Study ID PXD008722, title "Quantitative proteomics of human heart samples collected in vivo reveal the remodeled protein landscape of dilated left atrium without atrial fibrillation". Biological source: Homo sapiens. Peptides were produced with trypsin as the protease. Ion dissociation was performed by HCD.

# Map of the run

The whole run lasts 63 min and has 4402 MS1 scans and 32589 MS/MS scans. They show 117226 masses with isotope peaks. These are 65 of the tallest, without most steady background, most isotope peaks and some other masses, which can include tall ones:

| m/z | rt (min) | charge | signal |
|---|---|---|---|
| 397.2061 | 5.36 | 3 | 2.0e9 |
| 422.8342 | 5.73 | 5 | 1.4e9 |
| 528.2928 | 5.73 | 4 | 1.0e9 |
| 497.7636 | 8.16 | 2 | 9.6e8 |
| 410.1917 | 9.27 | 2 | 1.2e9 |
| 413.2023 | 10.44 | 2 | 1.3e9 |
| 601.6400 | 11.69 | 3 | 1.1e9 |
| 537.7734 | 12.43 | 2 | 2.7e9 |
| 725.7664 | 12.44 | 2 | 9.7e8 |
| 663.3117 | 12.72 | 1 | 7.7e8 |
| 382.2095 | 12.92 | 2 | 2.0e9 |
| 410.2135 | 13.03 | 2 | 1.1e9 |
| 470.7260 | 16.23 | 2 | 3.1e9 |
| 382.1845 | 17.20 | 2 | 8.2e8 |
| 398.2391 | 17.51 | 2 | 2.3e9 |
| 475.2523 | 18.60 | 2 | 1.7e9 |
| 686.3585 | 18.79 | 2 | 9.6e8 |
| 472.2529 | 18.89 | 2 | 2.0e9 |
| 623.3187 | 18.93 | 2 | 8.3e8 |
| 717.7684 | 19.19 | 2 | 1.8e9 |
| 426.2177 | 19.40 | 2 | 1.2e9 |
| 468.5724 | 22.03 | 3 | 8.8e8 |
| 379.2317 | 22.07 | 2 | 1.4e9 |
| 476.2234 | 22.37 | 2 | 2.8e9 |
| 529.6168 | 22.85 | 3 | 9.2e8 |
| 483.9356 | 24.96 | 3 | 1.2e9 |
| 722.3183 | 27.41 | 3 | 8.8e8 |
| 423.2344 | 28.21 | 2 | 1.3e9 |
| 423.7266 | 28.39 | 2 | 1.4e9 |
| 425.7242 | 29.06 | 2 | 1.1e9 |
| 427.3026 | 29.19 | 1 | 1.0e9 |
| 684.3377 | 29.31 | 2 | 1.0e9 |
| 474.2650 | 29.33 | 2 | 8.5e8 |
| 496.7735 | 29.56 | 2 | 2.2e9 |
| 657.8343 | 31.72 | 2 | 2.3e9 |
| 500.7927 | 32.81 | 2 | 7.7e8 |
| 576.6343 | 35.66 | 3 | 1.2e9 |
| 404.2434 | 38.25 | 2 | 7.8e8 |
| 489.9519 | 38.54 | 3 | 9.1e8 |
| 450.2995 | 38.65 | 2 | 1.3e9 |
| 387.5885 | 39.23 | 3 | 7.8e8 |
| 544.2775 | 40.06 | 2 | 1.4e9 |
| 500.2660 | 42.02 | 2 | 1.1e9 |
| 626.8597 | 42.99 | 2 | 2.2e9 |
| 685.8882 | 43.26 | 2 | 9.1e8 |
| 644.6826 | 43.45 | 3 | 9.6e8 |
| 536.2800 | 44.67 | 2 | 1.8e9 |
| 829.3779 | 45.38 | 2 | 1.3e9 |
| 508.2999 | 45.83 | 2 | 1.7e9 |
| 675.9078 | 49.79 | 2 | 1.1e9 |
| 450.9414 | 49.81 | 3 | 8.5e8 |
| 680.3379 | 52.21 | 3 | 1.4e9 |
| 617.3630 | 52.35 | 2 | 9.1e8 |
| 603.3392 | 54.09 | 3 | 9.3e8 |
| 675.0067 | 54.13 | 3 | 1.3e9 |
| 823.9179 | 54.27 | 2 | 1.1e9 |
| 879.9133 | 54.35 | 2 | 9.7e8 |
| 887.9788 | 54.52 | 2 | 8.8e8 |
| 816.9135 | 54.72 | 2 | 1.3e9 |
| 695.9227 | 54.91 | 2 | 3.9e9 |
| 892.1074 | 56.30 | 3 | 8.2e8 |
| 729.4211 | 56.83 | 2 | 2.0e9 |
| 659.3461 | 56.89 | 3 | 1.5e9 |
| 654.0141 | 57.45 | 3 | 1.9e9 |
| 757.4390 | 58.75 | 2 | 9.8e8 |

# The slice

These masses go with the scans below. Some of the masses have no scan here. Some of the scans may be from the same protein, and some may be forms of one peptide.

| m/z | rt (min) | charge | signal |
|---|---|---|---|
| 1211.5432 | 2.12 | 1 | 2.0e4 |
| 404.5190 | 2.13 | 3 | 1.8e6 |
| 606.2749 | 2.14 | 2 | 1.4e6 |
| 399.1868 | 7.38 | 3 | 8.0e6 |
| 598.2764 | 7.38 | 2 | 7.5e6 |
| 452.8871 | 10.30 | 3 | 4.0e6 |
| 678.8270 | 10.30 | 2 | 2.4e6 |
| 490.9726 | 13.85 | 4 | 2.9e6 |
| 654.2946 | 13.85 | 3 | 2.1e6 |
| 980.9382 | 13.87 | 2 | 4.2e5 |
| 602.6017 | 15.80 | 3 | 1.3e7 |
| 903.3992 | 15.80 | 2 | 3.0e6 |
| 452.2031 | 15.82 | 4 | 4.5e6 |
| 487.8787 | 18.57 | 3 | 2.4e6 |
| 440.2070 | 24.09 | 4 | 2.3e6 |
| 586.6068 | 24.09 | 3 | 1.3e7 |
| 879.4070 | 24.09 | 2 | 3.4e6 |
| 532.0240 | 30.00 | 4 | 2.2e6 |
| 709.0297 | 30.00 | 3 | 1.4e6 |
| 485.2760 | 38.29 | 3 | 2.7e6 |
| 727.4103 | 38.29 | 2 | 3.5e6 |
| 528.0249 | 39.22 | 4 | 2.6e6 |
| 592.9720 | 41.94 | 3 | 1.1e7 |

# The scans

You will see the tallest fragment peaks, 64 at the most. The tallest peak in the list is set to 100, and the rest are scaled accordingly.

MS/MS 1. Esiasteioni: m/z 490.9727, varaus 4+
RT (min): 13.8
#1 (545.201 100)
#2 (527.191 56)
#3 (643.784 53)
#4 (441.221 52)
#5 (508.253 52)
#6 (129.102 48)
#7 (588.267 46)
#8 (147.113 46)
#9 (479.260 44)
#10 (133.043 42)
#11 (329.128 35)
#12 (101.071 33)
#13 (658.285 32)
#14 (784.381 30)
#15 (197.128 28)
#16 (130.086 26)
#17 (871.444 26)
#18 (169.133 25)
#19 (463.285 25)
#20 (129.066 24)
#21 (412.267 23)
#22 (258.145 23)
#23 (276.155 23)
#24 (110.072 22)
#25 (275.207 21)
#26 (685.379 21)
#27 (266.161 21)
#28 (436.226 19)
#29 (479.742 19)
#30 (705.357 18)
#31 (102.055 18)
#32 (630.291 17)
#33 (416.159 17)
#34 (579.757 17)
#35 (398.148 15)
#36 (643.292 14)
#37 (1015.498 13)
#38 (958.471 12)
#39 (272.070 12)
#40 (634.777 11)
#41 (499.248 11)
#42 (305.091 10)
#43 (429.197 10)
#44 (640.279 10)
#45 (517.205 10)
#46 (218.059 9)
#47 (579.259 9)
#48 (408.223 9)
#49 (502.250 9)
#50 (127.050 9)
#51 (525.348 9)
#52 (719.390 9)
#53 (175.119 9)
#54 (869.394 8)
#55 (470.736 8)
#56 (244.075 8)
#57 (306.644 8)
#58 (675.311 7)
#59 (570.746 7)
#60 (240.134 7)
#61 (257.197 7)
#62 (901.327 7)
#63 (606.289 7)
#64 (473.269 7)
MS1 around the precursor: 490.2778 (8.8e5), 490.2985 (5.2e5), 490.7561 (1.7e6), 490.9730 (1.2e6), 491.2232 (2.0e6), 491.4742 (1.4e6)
Fragment annotation: 147.113 is y1; 275.207 is y2; 412.267 is y3; 525.348 is y4; 685.379 is y5; 871.444 is y7; 436.226 is y7++; 958.471 is y8; 479.742 is y8++; 1015.498 is y9; 508.253 is y9++; 588.267 is y10++; 329.128 is b3; 416.159 is b4; 545.201 is b5; 658.285 is b6; 129.102 is y1-H2O; 130.086 is y1-NH3; 257.197 is y2-H2O; 470.736 is y8-H2O++; 499.248 is y9-H2O++; 579.259 is y10-H2O++; 579.757 is y10-NH3++; 643.292 is y11-H2O++; 643.784 is y11-NH3++; 398.148 is b4-H2O; 527.191 is b5-H2O; 640.279 is b6-H2O; 133.043 is a1; 517.205 is a5; 630.291 is a6; 218.059 is internal C(+57.02)G; 266.161 is internal HK; 305.091 is internal C(+57.02)GS; 101.071 is imm Q; 102.055 is imm E; 110.072 is imm H
Assignment: C(+57.02)PASEIQC(+57.02)GSGEC(+57.02)IHKK
Conf.: secure
Other possibilities: n/a
From: Very low-density lipoprotein receptor (VLDLR, P98155)

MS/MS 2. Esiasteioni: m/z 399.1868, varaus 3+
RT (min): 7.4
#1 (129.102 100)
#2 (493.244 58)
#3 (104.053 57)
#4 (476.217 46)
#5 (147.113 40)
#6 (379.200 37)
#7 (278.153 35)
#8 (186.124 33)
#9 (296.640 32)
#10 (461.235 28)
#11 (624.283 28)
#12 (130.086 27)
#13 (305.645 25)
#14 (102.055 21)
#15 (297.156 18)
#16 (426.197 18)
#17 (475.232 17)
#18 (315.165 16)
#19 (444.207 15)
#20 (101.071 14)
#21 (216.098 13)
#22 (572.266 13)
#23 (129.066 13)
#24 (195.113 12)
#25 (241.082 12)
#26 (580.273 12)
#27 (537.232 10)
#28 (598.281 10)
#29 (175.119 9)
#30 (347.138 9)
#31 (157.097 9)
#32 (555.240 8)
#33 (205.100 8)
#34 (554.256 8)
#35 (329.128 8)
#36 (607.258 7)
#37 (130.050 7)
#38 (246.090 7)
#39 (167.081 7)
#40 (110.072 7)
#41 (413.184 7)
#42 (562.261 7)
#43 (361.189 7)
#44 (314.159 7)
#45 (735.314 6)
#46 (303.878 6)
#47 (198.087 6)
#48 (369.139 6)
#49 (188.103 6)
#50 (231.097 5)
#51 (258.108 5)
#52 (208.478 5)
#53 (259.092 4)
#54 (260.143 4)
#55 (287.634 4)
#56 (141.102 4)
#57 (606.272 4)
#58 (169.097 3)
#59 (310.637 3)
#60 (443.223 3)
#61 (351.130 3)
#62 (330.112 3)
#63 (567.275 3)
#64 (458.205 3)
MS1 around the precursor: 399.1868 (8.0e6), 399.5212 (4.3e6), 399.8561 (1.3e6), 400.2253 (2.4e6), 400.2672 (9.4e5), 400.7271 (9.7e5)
Fragment annotation: 147.113 is y1; 278.153 is y2; 379.200 is y3; 493.244 is y4; 624.283 is y5; 186.124 is b2; 315.165 is b3; 444.207 is b4; 572.266 is b5; 129.102 is y1-H2O; 130.086 is y1-NH3; 260.143 is y2-H2O; 361.189 is y3-H2O; 475.232 is y4-H2O; 476.217 is y4-NH3; 606.272 is y5-H2O; 607.258 is y5-NH3; 735.314 is y6-NH3; 169.097 is b2-NH3; 297.156 is b3-H2O; 426.197 is b4-H2O; 554.256 is b5-H2O; 555.240 is b5-NH3; 188.103 is internal NT-CO; 198.087 is internal NT-H2O; 216.098 is internal NT; 231.097 is internal EE-CO; 241.082 is internal EE-H2O; 246.090 is internal MN; 258.108 is internal EQ; 259.092 is internal EE; 329.128 is internal MNT-H2O; 347.138 is internal MNT; 101.071 is imm Q; 102.055 is imm E; 104.053 is imm M
Assignment: GKEEQMNTMK
Conf.: secure
Other possibilities: n/a
From: Kinectin (KTN1, Q86UP2)

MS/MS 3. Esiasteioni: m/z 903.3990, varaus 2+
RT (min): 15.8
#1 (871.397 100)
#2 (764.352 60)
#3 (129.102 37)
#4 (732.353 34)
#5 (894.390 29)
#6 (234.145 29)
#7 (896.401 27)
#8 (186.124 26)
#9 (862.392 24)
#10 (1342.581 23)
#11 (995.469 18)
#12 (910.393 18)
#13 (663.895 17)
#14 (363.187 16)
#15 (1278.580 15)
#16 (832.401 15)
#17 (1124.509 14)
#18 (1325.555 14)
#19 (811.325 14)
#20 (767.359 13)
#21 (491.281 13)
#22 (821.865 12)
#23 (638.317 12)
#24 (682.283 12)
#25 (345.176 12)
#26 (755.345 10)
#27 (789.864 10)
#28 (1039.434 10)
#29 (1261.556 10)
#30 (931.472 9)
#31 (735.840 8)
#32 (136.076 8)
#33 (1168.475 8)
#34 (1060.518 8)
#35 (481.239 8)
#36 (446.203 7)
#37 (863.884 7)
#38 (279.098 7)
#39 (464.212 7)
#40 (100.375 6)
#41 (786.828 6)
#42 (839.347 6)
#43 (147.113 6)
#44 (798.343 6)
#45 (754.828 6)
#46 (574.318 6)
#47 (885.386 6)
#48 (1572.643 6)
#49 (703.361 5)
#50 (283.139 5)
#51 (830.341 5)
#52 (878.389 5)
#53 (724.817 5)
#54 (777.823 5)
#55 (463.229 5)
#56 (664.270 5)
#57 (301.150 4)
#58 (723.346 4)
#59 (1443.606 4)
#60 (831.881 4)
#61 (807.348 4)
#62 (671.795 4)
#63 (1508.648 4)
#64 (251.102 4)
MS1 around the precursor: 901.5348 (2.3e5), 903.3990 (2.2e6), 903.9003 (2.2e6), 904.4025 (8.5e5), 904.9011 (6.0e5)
Fragment annotation: 147.113 is y1; 234.145 is y2; 363.187 is y3; 491.281 is y4; 638.317 is y5; 767.359 is y6; 896.401 is y7; 995.469 is y8; 1124.509 is y9; 1342.581 is y10; 671.795 is y10++; 735.840 is y11++; 764.352 is y12++; 821.865 is y13++; 279.098 is b2; 464.212 is b4; 682.283 is b5; 811.325 is b6; 910.393 is b7; 1039.434 is b8; 1168.475 is b9; 1443.606 is b11; 1572.643 is b12; 786.828 is b12++; 830.341 is b13++; 129.102 is y1-H2O; 345.176 is y3-H2O; 574.318 is y5-CH4SO; 703.361 is y6-CH4SO; 832.401 is y7-CH4SO; 878.389 is y7-H2O; 931.472 is y8-CH4SO; 1060.518 is y9-CH4SO; 1278.580 is y10-CH4SO; 1325.555 is y10-NH3; 732.353 is y12-CH4SO++; 755.345 is y12-H2O++; 789.864 is y13-CH4SO++; 446.203 is b4-H2O; 664.270 is b5-H2O; 1508.648 is b12-CH4SO; 777.823 is b12-H2O++; 251.102 is a2; 871.397 is prec-CH4SO++; 894.390 is prec-H2O++; 186.124 is internal GK; 301.150 is internal DGK; 136.076 is imm Y
Assignment: YDGKW(+31.99)EVEEM(+15.99)KESK
Conf.: probable
Other possibilities: n/a
From: Calnexin (CANX, P27824)

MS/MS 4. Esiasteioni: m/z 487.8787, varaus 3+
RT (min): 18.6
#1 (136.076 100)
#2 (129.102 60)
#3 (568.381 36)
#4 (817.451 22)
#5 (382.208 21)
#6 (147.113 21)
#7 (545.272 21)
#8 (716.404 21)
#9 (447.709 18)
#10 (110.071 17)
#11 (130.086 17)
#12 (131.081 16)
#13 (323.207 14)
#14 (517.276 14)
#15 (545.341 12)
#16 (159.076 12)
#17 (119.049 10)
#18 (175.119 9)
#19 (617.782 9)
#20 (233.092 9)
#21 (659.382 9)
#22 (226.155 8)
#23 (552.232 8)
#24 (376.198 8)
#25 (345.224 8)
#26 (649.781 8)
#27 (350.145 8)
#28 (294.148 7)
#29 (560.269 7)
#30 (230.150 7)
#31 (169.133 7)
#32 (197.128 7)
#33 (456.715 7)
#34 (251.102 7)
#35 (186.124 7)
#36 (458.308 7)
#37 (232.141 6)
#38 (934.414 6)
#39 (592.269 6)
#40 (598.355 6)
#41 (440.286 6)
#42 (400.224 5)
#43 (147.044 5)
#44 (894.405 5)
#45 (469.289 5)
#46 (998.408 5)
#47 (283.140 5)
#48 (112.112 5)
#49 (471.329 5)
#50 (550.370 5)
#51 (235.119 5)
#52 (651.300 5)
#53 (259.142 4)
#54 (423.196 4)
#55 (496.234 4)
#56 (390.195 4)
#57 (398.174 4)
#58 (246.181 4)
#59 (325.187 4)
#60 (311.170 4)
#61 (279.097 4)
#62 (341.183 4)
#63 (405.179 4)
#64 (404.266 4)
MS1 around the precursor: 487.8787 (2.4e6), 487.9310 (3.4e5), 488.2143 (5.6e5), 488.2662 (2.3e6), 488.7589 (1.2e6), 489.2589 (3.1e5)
Against scan 3, this peptide measures about 344.17 Da lighter. Recurring here: that scan's b2 and y1. Moved by the same mass, divided by the ion's charge: scan 3's y5 to 294.148 (y2 here), y7 to 552.232 (y4 here), y8 to 651.300 (y5 here), y10 to 998.408 (y7 here), y12++ to 592.269 (y9++ here).
Fragment annotation: 147.113 is y1; 294.148 is y2; 552.232 is y4; 651.300 is y5; 998.408 is y7; 592.269 is y9++; 649.781 is y10++; 279.097 is b2; 129.102 is y1-H2O; 130.086 is y1-NH3; 230.150 is y2-CH4SO; 405.179 is y3-H2O; 934.414 is y7-CH4SO; 560.269 is y9-CH4SO++; 617.782 is y10-CH4SO++; 251.102 is a2; 136.076 is imm Y
Assignment: YDGKW(+31.99)EVEEM(+15.99)K
Conf.: favoured
Other possibilities: n/a
From: Calnexin (CANX, P27824), if the peptide is right

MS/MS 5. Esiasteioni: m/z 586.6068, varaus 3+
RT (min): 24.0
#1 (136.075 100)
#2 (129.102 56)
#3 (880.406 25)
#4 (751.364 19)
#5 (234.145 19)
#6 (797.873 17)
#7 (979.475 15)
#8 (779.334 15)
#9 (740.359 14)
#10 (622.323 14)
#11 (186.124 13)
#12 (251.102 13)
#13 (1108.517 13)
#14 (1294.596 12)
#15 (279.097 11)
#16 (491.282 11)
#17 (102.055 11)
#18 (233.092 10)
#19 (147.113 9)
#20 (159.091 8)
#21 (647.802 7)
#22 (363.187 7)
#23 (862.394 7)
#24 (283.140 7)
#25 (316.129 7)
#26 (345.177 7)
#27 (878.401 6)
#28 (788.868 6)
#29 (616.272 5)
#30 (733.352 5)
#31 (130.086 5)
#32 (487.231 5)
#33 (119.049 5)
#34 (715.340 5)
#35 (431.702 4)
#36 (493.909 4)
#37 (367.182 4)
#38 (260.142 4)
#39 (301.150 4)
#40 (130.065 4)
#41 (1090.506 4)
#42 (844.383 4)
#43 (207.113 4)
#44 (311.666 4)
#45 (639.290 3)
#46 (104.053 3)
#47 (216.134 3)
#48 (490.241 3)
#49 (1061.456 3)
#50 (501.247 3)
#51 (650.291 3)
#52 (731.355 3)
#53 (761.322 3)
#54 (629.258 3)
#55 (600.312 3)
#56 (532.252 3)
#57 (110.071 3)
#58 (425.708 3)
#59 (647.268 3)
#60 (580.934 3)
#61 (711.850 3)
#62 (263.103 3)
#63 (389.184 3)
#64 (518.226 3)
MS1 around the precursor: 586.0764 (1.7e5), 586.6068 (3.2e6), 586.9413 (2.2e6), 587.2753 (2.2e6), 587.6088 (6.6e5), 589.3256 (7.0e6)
Relative to scan 3, this peptide measures about 47.98 Da lighter. Shared peaks include scan 3's b2, y1, y2, y3 and y4. Shifted by that mass, divided by the ion's charge: that scan's y10 to 1294.596, y10++ to 647.802, y11++ to 711.850, y12++ to 740.359, y13++ to 797.873.
Fragment annotation: 147.113 is y1; 234.145 is y2; 363.187 is y3; 491.282 is y4; 622.323 is y5; 311.666 is y5++; 751.364 is y6; 880.406 is y7; 979.475 is y8; 490.241 is y8++; 1108.517 is y9; 1294.596 is y10; 647.802 is y10++; 711.850 is y11++; 740.359 is y12++; 493.909 is y12+++; 797.873 is y13++; 532.252 is y13+++; 279.097 is b2; 650.291 is b5; 779.334 is b6; 878.401 is b7; 129.102 is y1-H2O; 130.086 is y1-NH3; 216.134 is y2-H2O; 345.177 is y3-H2O; 733.352 is y6-H2O; 367.182 is y6-H2O++; 862.394 is y7-H2O; 431.702 is y7-H2O++; 1090.506 is y9-H2O; 639.290 is y10-NH3++; 731.355 is y12-H2O++; 788.868 is y13-H2O++; 761.322 is b6-H2O; 251.102 is a2; 580.934 is prec-NH3+++; 186.124 is internal GK; 260.142 is internal MK; 301.150 is internal DGK; 316.129 is internal WE; 389.184 is internal EMK; 487.231 is internal DGKW; 501.247 is internal GKWE; 518.226 is internal EEMK; 102.055 is imm E; 104.053 is imm M; 136.075 is imm Y; 159.091 is imm W
Assignment: YDGKWEVEEMKESK
Conf.: secure
Other possibilities: n/a
From: Calnexin (CANX, P27824)

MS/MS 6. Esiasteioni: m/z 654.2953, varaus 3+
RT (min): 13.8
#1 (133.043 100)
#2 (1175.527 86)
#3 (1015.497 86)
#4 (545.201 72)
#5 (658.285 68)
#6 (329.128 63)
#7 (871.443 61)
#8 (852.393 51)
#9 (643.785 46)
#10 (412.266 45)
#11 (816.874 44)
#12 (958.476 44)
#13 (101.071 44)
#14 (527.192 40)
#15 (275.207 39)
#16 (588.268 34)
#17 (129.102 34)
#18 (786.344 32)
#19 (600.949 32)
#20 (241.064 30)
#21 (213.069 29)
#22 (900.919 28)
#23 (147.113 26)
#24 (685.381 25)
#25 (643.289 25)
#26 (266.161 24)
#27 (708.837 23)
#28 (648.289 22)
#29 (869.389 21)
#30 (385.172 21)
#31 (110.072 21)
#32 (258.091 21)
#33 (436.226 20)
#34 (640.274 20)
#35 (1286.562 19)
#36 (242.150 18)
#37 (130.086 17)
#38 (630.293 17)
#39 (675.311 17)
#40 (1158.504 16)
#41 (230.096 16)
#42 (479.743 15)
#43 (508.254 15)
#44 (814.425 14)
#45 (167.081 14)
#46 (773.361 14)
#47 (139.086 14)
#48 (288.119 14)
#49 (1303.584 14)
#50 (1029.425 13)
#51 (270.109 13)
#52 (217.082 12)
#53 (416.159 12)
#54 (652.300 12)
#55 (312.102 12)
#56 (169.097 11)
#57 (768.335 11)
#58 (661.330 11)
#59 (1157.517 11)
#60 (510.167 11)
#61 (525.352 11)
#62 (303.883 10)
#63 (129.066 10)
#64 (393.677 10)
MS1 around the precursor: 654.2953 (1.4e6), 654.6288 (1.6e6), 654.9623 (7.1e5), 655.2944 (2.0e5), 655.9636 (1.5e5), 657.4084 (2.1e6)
The same neutral mass as scan 1, in a different charge state and at about the same time. Recurring here: that scan's y5, y7, y7++, y8, y8++, y9, y9++ and y10++.
Fragment annotation: 147.113 is y1; 275.207 is y2; 412.266 is y3; 525.352 is y4; 685.381 is y5; 814.425 is y6; 871.443 is y7; 436.226 is y7++; 958.476 is y8; 479.743 is y8++; 1015.497 is y9; 508.254 is y9++; 1175.527 is y10; 588.268 is y10++; 1303.584 is y11; 652.300 is y11++; 708.837 is y12++; 773.361 is y13++; 816.874 is y14++; 852.393 is y15++; 900.919 is y16++; 600.949 is y16+++; 258.091 is b2; 329.128 is b3; 416.159 is b4; 545.201 is b5; 658.285 is b6; 786.344 is b7; 129.102 is y1-H2O; 130.086 is y1-NH3; 1157.517 is y10-H2O; 1158.504 is y10-NH3; 1286.562 is y11-NH3; 643.289 is y11-H2O++; 643.785 is y11-NH3++; 527.192 is b5-H2O; 640.274 is b6-H2O; 768.335 is b7-H2O; 133.043 is a1; 230.096 is a2; 630.293 is a6; 648.289 is prec-H2O+++; 169.097 is internal PA; 217.082 is internal SE; 242.150 is internal IQ; 266.161 is internal HK; 270.109 is internal ASE-H2O; 288.119 is internal ASE; 385.172 is internal PASE; 101.071 is imm Q; 110.072 is imm H
Assignment: C(+57.02)PASEIQC(+57.02)GSGEC(+57.02)IHKK
Conf.: secure
Other possibilities: n/a
From: Very low-density lipoprotein receptor (VLDLR, P98155)

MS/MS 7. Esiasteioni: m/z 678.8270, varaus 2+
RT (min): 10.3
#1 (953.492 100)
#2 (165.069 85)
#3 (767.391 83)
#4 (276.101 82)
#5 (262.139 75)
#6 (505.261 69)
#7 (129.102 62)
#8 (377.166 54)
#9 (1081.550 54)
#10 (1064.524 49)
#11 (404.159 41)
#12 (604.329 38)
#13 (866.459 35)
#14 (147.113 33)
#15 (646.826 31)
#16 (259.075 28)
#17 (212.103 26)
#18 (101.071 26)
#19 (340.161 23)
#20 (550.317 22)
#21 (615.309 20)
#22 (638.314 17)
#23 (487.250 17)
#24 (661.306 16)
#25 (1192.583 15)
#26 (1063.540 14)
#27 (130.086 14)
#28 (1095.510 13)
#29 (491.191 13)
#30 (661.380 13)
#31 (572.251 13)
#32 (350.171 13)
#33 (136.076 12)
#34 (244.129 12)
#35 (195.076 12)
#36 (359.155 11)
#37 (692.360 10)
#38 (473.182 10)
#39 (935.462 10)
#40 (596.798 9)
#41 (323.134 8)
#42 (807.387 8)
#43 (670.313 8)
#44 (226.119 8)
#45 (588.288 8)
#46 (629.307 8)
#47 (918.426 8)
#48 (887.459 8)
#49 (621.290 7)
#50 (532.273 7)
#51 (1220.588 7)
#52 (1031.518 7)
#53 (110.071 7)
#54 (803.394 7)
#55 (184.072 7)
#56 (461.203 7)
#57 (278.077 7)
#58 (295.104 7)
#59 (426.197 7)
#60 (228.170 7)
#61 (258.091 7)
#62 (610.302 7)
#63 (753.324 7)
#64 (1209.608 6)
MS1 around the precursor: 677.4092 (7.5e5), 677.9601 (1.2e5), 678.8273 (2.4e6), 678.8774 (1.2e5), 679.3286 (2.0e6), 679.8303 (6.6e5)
Fragment annotation: 147.113 is y1; 262.139 is y2; 377.166 is y3; 505.261 is y4; 604.329 is y5; 767.391 is y6; 866.459 is y7; 953.492 is y8; 1081.550 is y9; 1209.608 is y10; 276.101 is b2; 404.159 is b3; 491.191 is b4; 753.324 is b6; 1095.510 is b9; 129.102 is y1-H2O; 130.086 is y1-NH3; 244.129 is y2-H2O; 359.155 is y3-H2O; 487.250 is y4-H2O; 1063.540 is y9-H2O; 1064.524 is y9-NH3; 532.273 is y9-H2O++; 1192.583 is y10-NH3; 596.798 is y10-NH3++; 212.103 is b2-CH4SO; 258.091 is b2-H2O; 259.075 is b2-NH3; 340.161 is b3-CH4SO; 473.182 is b4-H2O; 572.251 is b5-H2O; 1031.518 is b9-CH4SO; 646.826 is prec-CH4SO++; 670.313 is prec-NH3++; 228.170 is internal VK; 350.171 is internal SVY; 101.071 is imm Q; 136.076 is imm Y
Assignment: M(+15.99)QQSVYVKDDK
Conf.: secure
Other possibilities: n/a
From: Kinectin (KTN1, Q86UP2)

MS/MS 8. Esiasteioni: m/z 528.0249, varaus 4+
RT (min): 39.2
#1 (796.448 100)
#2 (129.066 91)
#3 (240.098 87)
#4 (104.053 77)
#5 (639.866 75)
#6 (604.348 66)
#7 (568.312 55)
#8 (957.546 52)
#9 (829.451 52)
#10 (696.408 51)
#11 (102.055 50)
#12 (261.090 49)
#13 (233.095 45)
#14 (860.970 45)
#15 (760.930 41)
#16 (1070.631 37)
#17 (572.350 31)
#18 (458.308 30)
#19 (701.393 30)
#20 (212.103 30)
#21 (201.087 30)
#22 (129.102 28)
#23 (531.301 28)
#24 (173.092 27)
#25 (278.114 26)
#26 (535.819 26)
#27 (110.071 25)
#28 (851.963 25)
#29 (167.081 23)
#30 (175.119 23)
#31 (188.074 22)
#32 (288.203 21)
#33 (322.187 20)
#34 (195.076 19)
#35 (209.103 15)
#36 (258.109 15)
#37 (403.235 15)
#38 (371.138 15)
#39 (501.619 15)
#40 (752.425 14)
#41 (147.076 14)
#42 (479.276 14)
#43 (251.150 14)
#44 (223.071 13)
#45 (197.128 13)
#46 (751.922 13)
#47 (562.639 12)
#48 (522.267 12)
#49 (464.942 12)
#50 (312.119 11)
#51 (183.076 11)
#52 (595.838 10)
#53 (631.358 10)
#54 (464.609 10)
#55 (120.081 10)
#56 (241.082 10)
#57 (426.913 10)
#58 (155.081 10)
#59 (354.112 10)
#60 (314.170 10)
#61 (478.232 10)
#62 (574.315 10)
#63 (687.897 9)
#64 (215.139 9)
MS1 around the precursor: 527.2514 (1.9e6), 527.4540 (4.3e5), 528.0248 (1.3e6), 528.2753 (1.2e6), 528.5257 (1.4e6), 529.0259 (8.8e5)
Fragment annotation: 175.119 is y1; 288.203 is y2; 458.308 is y4; 572.350 is y5; 701.393 is y6; 829.451 is y7; 957.546 is y8; 479.276 is y8++; 1070.631 is y9; 535.819 is y9++; 604.348 is y10++; 403.235 is y10+++; 639.866 is y11++; 426.913 is y11+++; 696.408 is y12++; 464.609 is y12+++; 760.930 is y13++; 796.448 is y14++; 531.301 is y14+++; 860.970 is y15++; 574.315 is y15+++; 258.109 is b2; 595.838 is y10-NH3++; 631.358 is y11-NH3++; 687.897 is y12-NH3++; 751.922 is y13-H2O++; 851.963 is y15-H2O++; 240.098 is b2-H2O; 241.082 is b2-NH3; 371.138 is b3-H2O; 102.055 is a1; 173.092 is internal EA-CO; 183.076 is internal EA-H2O; 201.087 is internal EA; 209.103 is internal AH; 233.095 is internal ME-CO; 251.150 is internal HL; 261.090 is internal ME; 314.170 is internal AEI; 322.187 is internal IAH; 104.053 is imm M; 110.071 is imm H; 464.942 is y12+++ isotope; 752.425 is y13-H2O++ isotope
Assignment: EQMEAEIAHLKQENGILR
Conf.: secure
Other possibilities: n/a
From: Kinectin (KTN1, Q86UP2)

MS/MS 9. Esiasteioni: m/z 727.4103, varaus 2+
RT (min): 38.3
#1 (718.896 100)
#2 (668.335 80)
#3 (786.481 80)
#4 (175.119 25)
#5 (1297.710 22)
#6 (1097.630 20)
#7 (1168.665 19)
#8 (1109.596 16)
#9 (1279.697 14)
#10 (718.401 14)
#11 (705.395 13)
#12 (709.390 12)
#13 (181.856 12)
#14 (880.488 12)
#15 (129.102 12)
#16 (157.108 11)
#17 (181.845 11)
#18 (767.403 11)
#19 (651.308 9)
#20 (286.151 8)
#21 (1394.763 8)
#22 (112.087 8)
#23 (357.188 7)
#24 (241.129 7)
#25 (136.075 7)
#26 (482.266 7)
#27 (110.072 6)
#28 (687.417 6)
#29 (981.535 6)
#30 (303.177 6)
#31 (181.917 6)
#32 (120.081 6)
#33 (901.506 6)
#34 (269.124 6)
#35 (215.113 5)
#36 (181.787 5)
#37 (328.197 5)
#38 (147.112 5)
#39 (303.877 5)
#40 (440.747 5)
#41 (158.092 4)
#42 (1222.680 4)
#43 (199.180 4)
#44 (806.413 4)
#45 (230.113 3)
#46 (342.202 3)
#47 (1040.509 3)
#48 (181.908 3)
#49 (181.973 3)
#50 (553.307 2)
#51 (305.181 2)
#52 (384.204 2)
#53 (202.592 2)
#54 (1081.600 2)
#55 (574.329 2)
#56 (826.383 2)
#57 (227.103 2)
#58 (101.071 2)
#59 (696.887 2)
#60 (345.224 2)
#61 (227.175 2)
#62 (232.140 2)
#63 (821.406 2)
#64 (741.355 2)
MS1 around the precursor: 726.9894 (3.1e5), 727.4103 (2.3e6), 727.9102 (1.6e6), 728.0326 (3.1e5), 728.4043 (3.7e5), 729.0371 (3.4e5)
Fragment annotation: 175.119 is y1; 232.140 is y2; 345.224 is y3; 574.329 is y5; 687.417 is y6; 786.481 is y7; 901.506 is y8; 1097.630 is y10; 1168.665 is y11; 1297.710 is y12; 286.151 is b2; 357.188 is b3; 553.307 is b5; 668.335 is b6; 767.403 is b7; 384.204 is b7++; 880.488 is b8; 440.747 is b8++; 981.535 is b9; 1109.596 is b10; 1222.680 is b11; 1279.697 is b12; 157.108 is y1-H2O; 158.092 is y1-NH3; 215.113 is y2-NH3; 328.197 is y3-NH3; 269.124 is b2-NH3; 651.308 is b6-NH3; 482.266 is b9-H2O++; 1081.600 is a10; 718.401 is prec-H2O++; 718.896 is prec-NH3++; 230.113 is internal TQ; 101.071 is imm Q; 112.087 is imm R-NH3
Assignment: REAPVDVLTQIGR
Conf.: secure
Other possibilities: n/a
From: Voltage-gated monoatomic cation channel TMEM109 (TMEM109, Q9BVC6)

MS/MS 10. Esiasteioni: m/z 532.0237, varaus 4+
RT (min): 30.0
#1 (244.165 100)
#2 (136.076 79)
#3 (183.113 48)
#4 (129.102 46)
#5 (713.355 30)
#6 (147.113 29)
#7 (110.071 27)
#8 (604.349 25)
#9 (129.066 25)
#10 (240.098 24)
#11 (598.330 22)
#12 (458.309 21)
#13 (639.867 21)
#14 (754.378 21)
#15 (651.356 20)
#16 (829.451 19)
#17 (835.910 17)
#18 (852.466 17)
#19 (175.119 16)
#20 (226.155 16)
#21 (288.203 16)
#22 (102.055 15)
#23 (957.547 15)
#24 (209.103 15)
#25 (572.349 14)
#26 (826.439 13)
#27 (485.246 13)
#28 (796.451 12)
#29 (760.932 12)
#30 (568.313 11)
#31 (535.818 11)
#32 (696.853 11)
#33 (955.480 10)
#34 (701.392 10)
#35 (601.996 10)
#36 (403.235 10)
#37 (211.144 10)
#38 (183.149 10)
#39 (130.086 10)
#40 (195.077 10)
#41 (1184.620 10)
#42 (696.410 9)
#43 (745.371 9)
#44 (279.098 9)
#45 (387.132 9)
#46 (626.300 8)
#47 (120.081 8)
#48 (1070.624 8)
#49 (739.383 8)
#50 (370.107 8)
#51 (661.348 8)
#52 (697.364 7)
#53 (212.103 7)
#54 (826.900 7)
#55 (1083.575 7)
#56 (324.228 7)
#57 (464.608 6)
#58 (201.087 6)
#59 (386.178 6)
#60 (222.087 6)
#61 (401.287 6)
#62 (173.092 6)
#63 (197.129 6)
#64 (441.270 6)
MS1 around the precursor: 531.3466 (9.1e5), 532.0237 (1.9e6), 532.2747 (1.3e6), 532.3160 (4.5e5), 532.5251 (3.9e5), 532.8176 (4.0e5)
Compared with scan 8, the neutral mass is about 16.00 Da heavier. Recurring here: that scan's y9++, y10++, y10+++, y11++, y12++, y12+++, y13++ and y14++.
Fragment annotation: 175.119 is y1; 288.203 is y2; 401.287 is y3; 458.309 is y4; 572.349 is y5; 701.392 is y6; 829.451 is y7; 957.547 is y8; 1070.624 is y9; 535.818 is y9++; 604.349 is y10++; 403.235 is y10+++; 639.867 is y11++; 696.410 is y12++; 464.608 is y12+++; 760.932 is y13++; 796.451 is y14++; 240.098 is b2-H2O; 387.132 is b3-H2O; 102.055 is a1; 110.071 is imm H
Assignment: EQM(+15.99)EAEIAHLKQENGILR
Conf.: secure
Other possibilities: n/a
From: Kinectin (KTN1, Q86UP2)

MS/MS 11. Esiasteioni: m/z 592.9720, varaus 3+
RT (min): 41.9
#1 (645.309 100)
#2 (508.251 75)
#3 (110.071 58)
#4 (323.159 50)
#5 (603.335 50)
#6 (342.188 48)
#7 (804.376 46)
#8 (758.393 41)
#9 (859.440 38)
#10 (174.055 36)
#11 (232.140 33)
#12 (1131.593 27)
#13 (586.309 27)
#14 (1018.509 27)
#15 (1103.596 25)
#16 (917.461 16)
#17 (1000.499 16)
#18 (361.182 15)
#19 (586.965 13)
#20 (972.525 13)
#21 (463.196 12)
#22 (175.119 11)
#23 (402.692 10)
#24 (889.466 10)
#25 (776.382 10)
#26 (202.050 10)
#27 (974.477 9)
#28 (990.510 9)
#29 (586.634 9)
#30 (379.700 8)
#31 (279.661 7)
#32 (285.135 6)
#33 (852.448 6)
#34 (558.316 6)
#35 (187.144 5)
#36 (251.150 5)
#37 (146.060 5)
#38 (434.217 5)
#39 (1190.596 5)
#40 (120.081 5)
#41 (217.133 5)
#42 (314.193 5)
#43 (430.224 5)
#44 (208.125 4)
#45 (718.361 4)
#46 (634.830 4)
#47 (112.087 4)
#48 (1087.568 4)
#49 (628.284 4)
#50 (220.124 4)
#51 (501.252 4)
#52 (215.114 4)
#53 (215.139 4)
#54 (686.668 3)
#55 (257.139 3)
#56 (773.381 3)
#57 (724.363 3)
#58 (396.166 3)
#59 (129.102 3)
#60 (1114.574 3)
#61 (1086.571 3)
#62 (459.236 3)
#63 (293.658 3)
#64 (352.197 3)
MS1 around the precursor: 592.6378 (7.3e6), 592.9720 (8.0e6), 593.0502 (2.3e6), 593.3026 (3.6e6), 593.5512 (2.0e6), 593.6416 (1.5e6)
Fragment annotation: none made
Assignment: no peptide assigned

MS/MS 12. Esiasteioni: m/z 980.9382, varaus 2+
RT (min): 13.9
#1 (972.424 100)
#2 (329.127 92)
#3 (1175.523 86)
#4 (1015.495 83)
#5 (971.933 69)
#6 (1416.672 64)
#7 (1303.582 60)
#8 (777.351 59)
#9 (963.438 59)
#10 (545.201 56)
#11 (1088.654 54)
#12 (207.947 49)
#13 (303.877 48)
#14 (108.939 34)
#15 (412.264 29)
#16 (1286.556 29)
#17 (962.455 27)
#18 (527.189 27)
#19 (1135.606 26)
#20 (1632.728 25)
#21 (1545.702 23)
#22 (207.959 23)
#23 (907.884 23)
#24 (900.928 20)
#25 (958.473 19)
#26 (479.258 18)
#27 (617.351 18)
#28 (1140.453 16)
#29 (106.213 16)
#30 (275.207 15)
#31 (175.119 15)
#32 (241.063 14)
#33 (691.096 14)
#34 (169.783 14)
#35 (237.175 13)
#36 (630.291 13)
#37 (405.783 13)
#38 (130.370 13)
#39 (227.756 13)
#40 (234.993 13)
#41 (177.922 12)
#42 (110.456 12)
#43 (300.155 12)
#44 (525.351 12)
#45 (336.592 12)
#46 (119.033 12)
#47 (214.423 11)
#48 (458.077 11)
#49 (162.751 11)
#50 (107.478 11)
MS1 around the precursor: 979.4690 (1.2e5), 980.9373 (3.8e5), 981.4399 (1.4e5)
The same neutral mass as scan 1, in a different charge state and at about the same time. The peaks in common include scan 1's b3, b5, y2, y3, y4, y8 and y9.
Fragment annotation: 275.207 is y2; 412.264 is y3; 525.351 is y4; 958.473 is y8; 1015.495 is y9; 1175.523 is y10; 1303.582 is y11; 1416.672 is y12; 1545.702 is y13; 1632.728 is y14; 900.928 is y16++; 329.127 is b3; 545.201 is b5; 907.884 is b16++; 1286.556 is y11-NH3; 527.189 is b5-H2O; 971.933 is prec-H2O++; 972.424 is prec-NH3++
Assignment: C(+57.02)PASEIQC(+57.02)GSGEC(+57.02)IHKK
Conf.: secure
Other possibilities: n/a
From: Very low-density lipoprotein receptor (VLDLR, P98155)

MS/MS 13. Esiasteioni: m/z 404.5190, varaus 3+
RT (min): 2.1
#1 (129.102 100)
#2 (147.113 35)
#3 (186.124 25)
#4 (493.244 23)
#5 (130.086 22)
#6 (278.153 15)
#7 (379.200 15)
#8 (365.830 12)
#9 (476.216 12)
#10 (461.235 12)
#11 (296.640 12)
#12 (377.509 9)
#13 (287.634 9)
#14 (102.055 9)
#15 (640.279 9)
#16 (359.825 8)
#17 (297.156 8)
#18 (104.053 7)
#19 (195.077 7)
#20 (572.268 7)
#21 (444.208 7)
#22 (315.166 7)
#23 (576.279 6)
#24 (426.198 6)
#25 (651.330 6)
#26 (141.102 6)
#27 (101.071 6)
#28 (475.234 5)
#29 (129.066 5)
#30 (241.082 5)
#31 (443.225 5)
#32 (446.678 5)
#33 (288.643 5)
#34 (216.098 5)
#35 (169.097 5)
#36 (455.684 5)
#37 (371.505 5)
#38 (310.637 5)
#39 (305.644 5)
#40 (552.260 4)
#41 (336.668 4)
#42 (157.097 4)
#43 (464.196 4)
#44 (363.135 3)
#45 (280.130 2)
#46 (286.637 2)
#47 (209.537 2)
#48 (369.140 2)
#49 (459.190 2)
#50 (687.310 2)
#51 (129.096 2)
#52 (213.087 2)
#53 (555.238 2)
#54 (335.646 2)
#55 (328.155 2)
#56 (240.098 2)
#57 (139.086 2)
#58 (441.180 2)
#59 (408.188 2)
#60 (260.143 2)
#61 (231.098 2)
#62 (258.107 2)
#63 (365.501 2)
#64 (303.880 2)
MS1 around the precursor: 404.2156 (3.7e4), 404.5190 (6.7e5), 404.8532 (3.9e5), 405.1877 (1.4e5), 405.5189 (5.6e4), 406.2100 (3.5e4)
Against scan 2, this peptide measures about 16.00 Da heavier. The peaks in common include that scan's b2, b3, b4, b5, y1, y2, y3 and y4. Moved by the same mass: that scan's y5 to 640.279.
Fragment annotation: 147.113 is y1; 278.153 is y2; 379.200 is y3; 493.244 is y4; 640.279 is y5; 186.124 is b2; 315.166 is b3; 444.208 is b4; 572.268 is b5; 286.637 is b5++; 129.102 is y1-H2O; 130.086 is y1-NH3; 260.143 is y2-H2O; 475.234 is y4-H2O; 476.216 is y4-NH3; 576.279 is y5-CH4SO; 169.097 is b2-NH3; 297.156 is b3-H2O; 426.198 is b4-H2O; 555.238 is b5-NH3; 459.190 is b8-NH3++; 216.098 is internal NT; 240.098 is internal EQ-H2O; 258.107 is internal EQ; 363.135 is internal M(+15.99)NT; 101.071 is imm Q; 102.055 is imm E; 104.053 is imm M
Assignment: GKEEQM(+15.99)NTMK
Conf.: secure
Other possibilities: n/a
From: Kinectin (KTN1, Q86UP2)

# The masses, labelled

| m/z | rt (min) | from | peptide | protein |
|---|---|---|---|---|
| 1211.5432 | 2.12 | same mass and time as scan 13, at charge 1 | GKEEQM(+15.99)NTMK | KTN1 |
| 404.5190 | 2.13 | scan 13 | GKEEQM(+15.99)NTMK | KTN1 |
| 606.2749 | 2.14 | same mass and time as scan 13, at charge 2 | GKEEQM(+15.99)NTMK | KTN1 |
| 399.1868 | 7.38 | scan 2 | GKEEQMNTMK | KTN1 |
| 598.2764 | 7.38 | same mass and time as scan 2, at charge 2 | GKEEQMNTMK | KTN1 |
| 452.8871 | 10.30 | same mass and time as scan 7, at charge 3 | M(+15.99)QQSVYVKDDK | KTN1 |
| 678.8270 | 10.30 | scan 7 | M(+15.99)QQSVYVKDDK | KTN1 |
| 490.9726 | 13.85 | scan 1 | C(+57.02)PASEIQC(+57.02)GSGEC(+57.02)IHKK | VLDLR |
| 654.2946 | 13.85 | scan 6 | C(+57.02)PASEIQC(+57.02)GSGEC(+57.02)IHKK | VLDLR |
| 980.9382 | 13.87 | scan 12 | C(+57.02)PASEIQC(+57.02)GSGEC(+57.02)IHKK | VLDLR |
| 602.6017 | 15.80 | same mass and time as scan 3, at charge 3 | YDGKW(+31.99)EVEEM(+15.99)KESK | CANX |
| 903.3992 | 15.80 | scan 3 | YDGKW(+31.99)EVEEM(+15.99)KESK | CANX |
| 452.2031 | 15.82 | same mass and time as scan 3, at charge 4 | YDGKW(+31.99)EVEEM(+15.99)KESK | CANX |
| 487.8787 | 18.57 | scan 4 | YDGKW(+31.99)EVEEM(+15.99)K (uncertain) | CANX, if the peptide is right |
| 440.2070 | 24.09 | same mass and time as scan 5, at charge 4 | YDGKWEVEEMKESK | CANX |
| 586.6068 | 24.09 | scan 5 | YDGKWEVEEMKESK | CANX |
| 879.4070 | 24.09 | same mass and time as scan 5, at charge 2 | YDGKWEVEEMKESK | CANX |
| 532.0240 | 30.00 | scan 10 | EQM(+15.99)EAEIAHLKQENGILR | KTN1 |
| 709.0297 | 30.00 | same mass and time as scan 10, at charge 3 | EQM(+15.99)EAEIAHLKQENGILR | KTN1 |
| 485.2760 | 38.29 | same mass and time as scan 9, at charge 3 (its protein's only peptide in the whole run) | REAPVDVLTQIGR | TMEM109 (rests on one peptide) |
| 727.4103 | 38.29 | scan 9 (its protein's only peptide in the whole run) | REAPVDVLTQIGR | TMEM109 (rests on one peptide) |
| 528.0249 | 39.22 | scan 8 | EQMEAEIAHLKQENGILR | KTN1 |
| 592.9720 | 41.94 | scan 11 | unassigned | - |

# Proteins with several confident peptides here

- Scans 2, 7, 8, 10 and 13: 3 peptides of Kinectin (KTN1, Q86UP2). These scans cover residues 413-430, 671-681 and 871-880 of its 1357 residues.